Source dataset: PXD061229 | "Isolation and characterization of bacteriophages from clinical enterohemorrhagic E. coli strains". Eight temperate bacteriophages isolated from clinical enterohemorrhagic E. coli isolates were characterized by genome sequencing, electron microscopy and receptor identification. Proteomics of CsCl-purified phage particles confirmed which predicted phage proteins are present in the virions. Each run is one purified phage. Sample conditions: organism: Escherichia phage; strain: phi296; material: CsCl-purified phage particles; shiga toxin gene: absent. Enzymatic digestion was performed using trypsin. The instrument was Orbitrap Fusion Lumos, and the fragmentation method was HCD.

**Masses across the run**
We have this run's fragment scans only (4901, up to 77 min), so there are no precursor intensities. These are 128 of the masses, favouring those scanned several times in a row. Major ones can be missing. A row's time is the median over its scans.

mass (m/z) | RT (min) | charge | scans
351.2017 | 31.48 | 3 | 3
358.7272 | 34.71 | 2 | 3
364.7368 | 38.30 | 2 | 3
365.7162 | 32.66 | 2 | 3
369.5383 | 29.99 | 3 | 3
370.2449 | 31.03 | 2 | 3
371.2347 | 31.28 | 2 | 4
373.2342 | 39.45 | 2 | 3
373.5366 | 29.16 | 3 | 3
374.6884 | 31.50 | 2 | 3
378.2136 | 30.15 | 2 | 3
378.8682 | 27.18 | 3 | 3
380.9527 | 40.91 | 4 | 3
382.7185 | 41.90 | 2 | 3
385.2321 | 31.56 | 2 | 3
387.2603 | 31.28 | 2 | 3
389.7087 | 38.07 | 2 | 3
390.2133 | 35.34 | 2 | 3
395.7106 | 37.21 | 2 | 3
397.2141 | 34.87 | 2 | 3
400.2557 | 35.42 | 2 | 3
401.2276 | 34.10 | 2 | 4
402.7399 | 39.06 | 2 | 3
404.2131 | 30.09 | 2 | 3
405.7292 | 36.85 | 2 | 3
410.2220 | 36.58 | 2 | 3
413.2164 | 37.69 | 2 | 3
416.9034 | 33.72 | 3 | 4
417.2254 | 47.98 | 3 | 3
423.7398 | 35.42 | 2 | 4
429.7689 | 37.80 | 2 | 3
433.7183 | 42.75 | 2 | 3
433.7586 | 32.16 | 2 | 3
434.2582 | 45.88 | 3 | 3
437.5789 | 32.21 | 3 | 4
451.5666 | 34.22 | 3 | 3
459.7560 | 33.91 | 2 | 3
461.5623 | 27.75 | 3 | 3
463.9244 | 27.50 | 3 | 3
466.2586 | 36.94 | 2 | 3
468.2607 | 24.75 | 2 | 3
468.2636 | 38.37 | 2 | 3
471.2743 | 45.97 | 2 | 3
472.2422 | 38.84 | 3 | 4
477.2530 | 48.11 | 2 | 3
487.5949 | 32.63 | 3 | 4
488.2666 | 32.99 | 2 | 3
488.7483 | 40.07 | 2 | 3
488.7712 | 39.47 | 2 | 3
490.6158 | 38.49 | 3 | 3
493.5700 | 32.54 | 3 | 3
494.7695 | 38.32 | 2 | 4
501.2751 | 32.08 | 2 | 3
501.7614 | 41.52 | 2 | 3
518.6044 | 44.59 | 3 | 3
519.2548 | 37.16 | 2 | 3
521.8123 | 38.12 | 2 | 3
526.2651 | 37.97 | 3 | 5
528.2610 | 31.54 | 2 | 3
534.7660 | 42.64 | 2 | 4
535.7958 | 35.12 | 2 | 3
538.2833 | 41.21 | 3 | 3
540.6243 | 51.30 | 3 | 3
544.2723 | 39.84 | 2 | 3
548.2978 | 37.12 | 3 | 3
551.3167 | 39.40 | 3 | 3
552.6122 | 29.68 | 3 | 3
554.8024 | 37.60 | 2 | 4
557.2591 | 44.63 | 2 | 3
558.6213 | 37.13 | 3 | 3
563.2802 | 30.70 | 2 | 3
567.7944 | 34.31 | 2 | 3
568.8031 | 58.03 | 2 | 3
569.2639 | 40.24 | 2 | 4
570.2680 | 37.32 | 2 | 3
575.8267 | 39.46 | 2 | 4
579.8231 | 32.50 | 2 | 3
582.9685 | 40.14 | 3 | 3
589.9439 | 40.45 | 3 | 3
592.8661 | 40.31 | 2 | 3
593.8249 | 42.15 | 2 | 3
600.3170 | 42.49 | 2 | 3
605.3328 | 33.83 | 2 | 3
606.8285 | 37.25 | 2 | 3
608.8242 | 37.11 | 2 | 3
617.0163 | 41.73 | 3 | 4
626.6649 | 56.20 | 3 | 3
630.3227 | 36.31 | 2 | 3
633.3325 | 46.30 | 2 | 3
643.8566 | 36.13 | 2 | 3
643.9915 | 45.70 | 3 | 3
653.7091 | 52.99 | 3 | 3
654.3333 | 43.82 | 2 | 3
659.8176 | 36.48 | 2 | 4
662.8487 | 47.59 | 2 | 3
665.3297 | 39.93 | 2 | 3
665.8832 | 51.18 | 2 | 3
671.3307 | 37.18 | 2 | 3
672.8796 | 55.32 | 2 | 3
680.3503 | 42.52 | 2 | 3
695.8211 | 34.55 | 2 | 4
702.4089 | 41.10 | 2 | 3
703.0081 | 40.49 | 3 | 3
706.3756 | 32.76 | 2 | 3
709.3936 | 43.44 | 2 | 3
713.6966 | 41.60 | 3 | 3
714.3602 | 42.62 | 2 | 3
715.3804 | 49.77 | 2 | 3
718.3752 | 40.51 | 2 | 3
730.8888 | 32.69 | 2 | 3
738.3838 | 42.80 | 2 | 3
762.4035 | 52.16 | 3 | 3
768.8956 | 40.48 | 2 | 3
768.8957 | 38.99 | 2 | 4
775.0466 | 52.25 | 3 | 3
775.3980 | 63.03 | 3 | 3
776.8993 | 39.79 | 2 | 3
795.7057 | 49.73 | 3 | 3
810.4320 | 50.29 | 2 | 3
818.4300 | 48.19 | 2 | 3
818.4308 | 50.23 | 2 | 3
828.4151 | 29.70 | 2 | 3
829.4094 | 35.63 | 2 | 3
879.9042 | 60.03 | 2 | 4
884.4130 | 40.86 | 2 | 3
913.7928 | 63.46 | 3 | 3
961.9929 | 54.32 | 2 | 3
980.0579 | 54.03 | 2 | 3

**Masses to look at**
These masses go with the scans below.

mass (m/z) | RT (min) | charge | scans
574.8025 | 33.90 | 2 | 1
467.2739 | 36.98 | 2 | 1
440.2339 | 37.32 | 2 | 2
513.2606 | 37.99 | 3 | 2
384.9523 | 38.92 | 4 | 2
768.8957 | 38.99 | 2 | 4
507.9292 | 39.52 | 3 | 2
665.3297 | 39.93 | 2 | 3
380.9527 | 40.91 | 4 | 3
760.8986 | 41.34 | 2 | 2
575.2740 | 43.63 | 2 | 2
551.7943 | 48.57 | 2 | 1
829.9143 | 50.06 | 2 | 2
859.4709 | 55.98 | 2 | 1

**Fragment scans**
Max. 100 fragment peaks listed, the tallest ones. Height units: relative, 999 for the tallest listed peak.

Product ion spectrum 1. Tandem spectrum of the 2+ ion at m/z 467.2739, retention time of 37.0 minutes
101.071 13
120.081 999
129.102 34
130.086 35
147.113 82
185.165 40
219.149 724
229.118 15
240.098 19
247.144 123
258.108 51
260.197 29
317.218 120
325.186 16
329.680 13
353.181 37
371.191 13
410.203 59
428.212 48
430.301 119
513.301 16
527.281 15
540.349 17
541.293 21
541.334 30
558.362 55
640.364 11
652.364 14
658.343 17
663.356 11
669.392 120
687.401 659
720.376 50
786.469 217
Best candidate: FVEQLGIK (99%)
Fragment matches:
101.071: imm. Q
120.081: imm. F
129.102: y1-H2O
130.086: y1-NH3
147.113: y1
219.149: a2
229.118: int VE
240.098: int EQ-H2O
247.144: b2
258.108: int EQ
260.197: y2
317.218: y3
353.181: int EQL-H2O
371.191: int EQL
428.212: int EQLG
430.301: y4
541.334: y5-NH3
558.362: y5
669.392: y6-H2O
687.401: y6
786.469: y7

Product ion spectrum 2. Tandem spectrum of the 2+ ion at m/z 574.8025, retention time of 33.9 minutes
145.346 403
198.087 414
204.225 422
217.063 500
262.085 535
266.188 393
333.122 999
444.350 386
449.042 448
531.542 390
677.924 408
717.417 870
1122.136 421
Best candidate: M[+15.9949]NAVLTELNK (90%)
Fragment matches:
198.087: b2-CH4SO
262.085: b2
333.122: b3
717.417: y6

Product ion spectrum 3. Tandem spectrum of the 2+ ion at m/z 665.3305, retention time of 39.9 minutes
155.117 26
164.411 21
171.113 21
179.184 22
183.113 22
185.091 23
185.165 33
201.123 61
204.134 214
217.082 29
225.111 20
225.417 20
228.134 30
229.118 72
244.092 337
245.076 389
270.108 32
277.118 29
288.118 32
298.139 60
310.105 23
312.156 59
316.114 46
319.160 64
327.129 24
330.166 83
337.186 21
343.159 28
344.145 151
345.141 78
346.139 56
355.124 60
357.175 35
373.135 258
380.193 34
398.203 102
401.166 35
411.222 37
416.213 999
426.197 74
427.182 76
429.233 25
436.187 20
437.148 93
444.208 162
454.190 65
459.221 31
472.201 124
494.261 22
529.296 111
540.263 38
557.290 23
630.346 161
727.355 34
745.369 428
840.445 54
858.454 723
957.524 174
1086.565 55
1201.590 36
Best candidate: GADEVIDTLPDGK (99%)
Fragment matches:
201.123: int EV-CO
204.134: y2
217.082: int DT
229.118: int EV
244.092: b3
245.076: int DE
270.108: int PDG
312.156: int IDT-H2O
316.114: int ADE
319.160: y3
330.166: int IDT
344.145: int DEV
345.141: a4
355.124: b4-H2O
373.135: b4
398.203: y4-H2O
416.213: y4
429.233: int VIDT
444.208: a5
454.190: b5-H2O
472.201: b5
529.296: y5
630.346: y6
727.355: y7-H2O
745.369: y7
840.445: y8-H2O
858.454: y8
957.524: y9
1086.565: y10
1201.590: y11

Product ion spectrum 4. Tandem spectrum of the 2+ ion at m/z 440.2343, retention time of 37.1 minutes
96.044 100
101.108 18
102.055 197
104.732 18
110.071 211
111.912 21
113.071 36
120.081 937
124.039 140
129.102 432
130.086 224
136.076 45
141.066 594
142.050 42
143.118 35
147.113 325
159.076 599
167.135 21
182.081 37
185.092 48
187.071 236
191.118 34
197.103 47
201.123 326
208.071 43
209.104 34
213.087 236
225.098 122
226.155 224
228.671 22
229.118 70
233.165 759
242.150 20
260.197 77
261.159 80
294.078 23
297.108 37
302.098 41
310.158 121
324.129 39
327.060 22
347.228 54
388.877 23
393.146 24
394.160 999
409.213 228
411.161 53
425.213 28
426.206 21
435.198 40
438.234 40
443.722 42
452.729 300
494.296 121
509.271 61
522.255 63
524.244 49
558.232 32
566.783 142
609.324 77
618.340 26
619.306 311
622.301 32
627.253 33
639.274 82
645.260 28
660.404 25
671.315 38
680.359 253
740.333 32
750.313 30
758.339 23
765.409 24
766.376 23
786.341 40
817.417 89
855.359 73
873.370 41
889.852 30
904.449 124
Best candidate: LFPKPDY (98%)
Fragment matches:
101.108: imm. K
120.081: imm. F
136.076: imm. Y
182.081: y1
233.165: a2
261.159: b2
297.108: y2
310.158: y5^2
394.160: y3
438.234: int PKPD
522.255: y4
619.306: y5
766.376: y6

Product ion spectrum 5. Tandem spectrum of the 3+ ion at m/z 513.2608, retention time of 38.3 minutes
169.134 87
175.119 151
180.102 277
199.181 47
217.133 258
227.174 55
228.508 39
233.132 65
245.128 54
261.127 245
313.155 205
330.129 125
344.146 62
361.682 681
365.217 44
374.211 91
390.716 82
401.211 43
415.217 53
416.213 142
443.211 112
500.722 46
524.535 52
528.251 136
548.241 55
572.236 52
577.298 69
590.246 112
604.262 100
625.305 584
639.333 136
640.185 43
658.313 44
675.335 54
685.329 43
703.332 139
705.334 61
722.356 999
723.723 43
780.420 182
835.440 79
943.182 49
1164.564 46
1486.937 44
Best candidate: IM[+15.9949]IN[+0.9840]DVLPPTHDR (95%)
Fragment matches:
175.119: y1
233.132: a2
261.127: b2
313.155: y5^2
330.129: int N[+0.9840]DV
344.146: int IN[+0.9840]D
361.682: y6^2
374.211: b3
443.211: int IN[+0.9840]DV
528.251: y4
604.262: b5
625.305: y5
639.333: y11^2
675.335: a6
685.329: b6-H2O
703.332: b6
705.334: y6-NH3
722.356: y6
835.440: y7
1164.564: y10

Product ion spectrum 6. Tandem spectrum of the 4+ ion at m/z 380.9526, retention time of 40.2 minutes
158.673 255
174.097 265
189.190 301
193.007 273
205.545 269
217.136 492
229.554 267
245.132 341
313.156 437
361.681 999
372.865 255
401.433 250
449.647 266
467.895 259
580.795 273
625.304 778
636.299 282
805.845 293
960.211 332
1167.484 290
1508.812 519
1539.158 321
Against scan 5, this peptide measures about 16.98 Da lighter. Recurring here: scan 5's y5, y5^2 and y6^2.
Best candidate: IMINDVLPPTHDR (90%)
Fragment matches:
217.136: a2
245.132: b2
313.156: y5^2
361.681: y6^2
625.304: y5

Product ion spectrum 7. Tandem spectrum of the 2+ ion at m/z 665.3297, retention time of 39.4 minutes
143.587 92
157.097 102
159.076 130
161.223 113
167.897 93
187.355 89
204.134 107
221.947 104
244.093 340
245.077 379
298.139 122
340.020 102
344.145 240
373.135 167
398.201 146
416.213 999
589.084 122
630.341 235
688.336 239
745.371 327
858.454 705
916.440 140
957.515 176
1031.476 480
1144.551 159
The same precursor as scan 3. Shared peaks include that scan's b3, b4, y2, y4, y6, y7, y8 and y9.
Best candidate: GADEVIDTLPDGK (99%)
Fragment matches:
204.134: y2
244.093: b3
245.077: int DE
344.145: int DEV
373.135: b4
398.201: y4-H2O
416.213: y4
630.341: y6
745.371: y7
858.454: y8
957.515: y9

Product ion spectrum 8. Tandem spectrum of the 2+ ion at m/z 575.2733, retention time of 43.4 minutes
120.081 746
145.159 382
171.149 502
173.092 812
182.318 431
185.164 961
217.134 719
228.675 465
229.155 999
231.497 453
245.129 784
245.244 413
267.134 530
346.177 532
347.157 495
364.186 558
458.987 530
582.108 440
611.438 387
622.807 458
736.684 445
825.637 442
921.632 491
Best candidate: unknown

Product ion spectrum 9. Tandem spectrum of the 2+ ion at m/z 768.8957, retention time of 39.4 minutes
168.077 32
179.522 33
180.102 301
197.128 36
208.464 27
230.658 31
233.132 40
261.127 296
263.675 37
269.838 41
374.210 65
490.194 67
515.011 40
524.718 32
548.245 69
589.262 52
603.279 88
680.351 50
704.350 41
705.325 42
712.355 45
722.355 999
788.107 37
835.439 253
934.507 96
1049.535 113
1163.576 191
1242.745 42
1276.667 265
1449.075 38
Against scan 5, the neutral mass is about 0.98 Da lighter. Shared peaks include scan 5's b2, b3, y6 and y7. Moved by the same mass: that scan's b5 to 603.279, y10 to 1163.576.
Best candidate: IM[+15.9949]INDVLPPTHDR (99%)
Fragment matches:
197.128: b2-CH4SO
233.132: a2
261.127: b2
374.210: b3
490.194: int M[+15.9949]IND
548.245: int PPTHD
603.279: b5
680.351: y12-CH4SO^2
704.350: y6-H2O
705.325: y6-NH3
712.355: y12^2
722.355: y6
835.439: y7
934.507: y8
1049.535: y9
1163.576: y10
1276.667: y11

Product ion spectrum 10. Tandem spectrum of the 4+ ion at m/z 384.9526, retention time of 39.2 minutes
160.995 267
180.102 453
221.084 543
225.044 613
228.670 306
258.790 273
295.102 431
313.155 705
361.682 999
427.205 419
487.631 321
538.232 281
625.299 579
Compared with scan 5, this peptide measures about 0.98 Da lighter. Recurring here: that scan's y5, y5^2 and y6^2.
Best candidate: IM[+15.9949]INDVLPPTHDR (90%)
Fragment matches:
313.155: y5^2
361.682: y6^2
427.205: y3
625.299: y5

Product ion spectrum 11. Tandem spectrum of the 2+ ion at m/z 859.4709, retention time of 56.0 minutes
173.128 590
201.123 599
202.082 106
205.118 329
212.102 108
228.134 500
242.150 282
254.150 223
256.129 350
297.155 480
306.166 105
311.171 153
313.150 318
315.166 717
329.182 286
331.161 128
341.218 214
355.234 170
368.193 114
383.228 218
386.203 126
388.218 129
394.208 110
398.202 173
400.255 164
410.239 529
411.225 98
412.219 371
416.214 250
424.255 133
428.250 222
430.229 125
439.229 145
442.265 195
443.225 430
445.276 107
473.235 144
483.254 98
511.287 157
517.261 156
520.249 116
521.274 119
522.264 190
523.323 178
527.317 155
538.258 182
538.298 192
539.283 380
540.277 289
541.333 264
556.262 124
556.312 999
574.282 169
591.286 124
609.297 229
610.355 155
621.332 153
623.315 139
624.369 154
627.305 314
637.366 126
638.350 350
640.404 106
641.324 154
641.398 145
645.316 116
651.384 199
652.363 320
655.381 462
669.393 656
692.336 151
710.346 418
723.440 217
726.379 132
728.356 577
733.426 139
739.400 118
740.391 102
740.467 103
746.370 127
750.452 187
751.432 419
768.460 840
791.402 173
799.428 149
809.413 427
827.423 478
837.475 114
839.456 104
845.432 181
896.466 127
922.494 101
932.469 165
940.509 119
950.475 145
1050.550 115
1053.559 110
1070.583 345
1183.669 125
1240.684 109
Best candidate: INSLQLVSTGGLGTATVS (99%)
Fragment matches:
205.118: y2
228.134: b2
297.155: b3-H2O
306.166: y3
311.171: int SLQ-H2O
315.166: b3
329.182: int SLQ
331.161: int GTAT
341.218: int QLV
355.234: int LQL
400.255: a4
410.239: b4-H2O
411.225: b4-NH3
428.250: b4
442.265: int SLQL
443.225: int NSLQ
517.261: y6-H2O
538.298: b5-H2O
539.283: b5-NH3
556.312: b5
641.398: a6
651.384: b6-H2O
652.363: b6-NH3
669.393: b6
740.467: a7
750.452: b7-H2O
751.432: b7-NH3
768.460: b7
837.475: b8-H2O
845.432: y10-H2O
932.469: y11-H2O
950.475: y11
1053.559: b11-NH3
1070.583: b11
1183.669: b12
1240.684: b13

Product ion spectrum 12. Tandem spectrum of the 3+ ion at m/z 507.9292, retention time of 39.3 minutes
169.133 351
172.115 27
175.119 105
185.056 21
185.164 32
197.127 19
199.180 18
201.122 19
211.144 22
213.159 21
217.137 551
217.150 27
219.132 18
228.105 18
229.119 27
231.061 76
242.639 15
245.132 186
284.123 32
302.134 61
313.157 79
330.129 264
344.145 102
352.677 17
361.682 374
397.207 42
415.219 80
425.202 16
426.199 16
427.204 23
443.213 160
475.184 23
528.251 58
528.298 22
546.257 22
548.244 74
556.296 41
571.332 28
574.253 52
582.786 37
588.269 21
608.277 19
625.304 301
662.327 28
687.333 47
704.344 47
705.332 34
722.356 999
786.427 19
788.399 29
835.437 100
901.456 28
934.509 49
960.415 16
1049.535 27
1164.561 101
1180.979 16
Relative to scan 6, the neutral mass is about 0.98 Da heavier. Recurring here: scan 6's b2, y5, y5^2 and y6^2.
Best candidate: IMIN[+0.9840]DVLPPTHDR (99%)
Fragment matches:
175.119: y1
185.164: int VL-CO
201.122: int IN[+0.9840]-CO
211.144: int LP
213.159: int VL
217.137: a2
229.119: int IN[+0.9840]
231.061: int N[+0.9840]D
245.132: b2
313.157: y5^2
330.129: int N[+0.9840]DV
344.145: int IN[+0.9840]D
352.677: y6-H2O^2
361.682: y6^2
427.204: y3
443.213: int IN[+0.9840]DV
475.184: int MIN[+0.9840]D
528.251: y4
548.244: int PPTHD
582.786: y10^2
588.269: b5
608.277: y5-NH3
625.304: y5
687.333: b6
704.344: y6-H2O
705.332: y6-NH3
722.356: y6
835.437: y7
934.509: y8
1049.535: y9
1164.561: y10

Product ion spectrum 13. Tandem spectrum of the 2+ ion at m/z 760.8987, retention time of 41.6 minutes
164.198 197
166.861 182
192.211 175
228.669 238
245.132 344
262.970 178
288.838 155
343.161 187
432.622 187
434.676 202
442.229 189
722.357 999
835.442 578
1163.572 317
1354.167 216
Relative to scan 12, the neutral mass is about 0.98 Da lighter. The peaks in common include that scan's b2, y6 and y7. Shifted by that mass: scan 12's y10 to 1163.572.
Best candidate: IMINDVLPPTHDR (90%)
Fragment matches:
245.132: b2
343.161: int IND
442.229: int INDV
722.357: y6
835.442: y7
1163.572: y10

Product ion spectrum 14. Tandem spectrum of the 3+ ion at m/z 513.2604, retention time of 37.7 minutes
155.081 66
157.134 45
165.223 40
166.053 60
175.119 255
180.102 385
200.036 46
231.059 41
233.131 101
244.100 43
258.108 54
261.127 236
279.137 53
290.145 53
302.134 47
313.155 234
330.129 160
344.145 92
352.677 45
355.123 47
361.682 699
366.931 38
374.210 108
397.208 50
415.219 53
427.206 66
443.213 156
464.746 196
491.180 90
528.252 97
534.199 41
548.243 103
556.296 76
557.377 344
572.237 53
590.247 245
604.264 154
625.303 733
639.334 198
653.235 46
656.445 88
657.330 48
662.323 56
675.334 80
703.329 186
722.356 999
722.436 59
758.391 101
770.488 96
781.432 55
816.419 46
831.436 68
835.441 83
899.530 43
Same precursor as scan 5. The peaks in common include scan 5's b6, y1, y4, y5, y5^2, y6, y6^2 and y7.
Best candidate: IM[+15.9949]IN[+0.9840]DVLPPTHDR (95%)
Fragment matches:
175.119: y1
231.059: int N[+0.9840]D
233.131: a2
261.127: b2
290.145: y2
313.155: y5^2
330.129: int N[+0.9840]DV
344.145: int IN[+0.9840]D
352.677: y6-H2O^2
361.682: y6^2
374.210: b3
427.206: y3
443.213: int IN[+0.9840]DV
491.180: int M[+15.9949]IN[+0.9840]D
528.252: y4
548.243: int PPTHD
604.264: b5
625.303: y5
639.334: b6-CH4SO
675.334: a6
703.329: b6
722.356: y6
816.419: b7
835.441: y7

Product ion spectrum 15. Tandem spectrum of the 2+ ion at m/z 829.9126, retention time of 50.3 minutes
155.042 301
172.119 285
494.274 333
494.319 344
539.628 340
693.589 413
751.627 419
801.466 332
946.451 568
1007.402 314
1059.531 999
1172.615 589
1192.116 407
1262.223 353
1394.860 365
Best candidate: EAASQLLNELDEQAK (60%); else other (40%)
Fragment matches:
946.451: y8
1059.531: y9
1172.615: y10

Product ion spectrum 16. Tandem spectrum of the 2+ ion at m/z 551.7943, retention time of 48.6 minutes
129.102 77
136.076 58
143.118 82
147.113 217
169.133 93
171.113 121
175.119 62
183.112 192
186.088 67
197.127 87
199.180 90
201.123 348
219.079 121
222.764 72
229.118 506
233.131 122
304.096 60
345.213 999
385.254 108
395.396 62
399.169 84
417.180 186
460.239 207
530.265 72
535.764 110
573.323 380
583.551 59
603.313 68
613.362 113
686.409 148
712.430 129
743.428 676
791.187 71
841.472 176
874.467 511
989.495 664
Best candidate: IDMGILDPTK (99%)
Fragment matches:
129.102: y1-H2O
143.118: int GI-CO
147.113: y1
171.113: int GI
201.123: a2
229.118: b2
304.096: int DMG
345.213: y3
399.169: b4-H2O
417.180: b4
460.239: y4
530.265: b5
573.323: y5
686.409: y6
743.428: y7
874.467: y8
989.495: y9

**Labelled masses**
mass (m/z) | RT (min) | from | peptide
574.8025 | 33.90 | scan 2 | M[+15.9949]NAVLTELNK
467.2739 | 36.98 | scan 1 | FVEQLGIK
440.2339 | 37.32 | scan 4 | LFPKPDY
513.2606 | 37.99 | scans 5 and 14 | IM[+15.9949]IN[+0.9840]DVLPPTHDR
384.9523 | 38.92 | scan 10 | IM[+15.9949]INDVLPPTHDR
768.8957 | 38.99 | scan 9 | IM[+15.9949]INDVLPPTHDR
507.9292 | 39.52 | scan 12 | IMIN[+0.9840]DVLPPTHDR
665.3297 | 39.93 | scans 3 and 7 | GADEVIDTLPDGK
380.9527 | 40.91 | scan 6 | IMINDVLPPTHDR
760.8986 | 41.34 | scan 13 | IMINDVLPPTHDR
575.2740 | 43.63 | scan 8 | unassigned
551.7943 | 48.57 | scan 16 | IDMGILDPTK
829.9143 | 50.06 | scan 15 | EAASQLLNELDEQAK (uncertain)
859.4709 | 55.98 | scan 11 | INSLQLVSTGGLGTATVS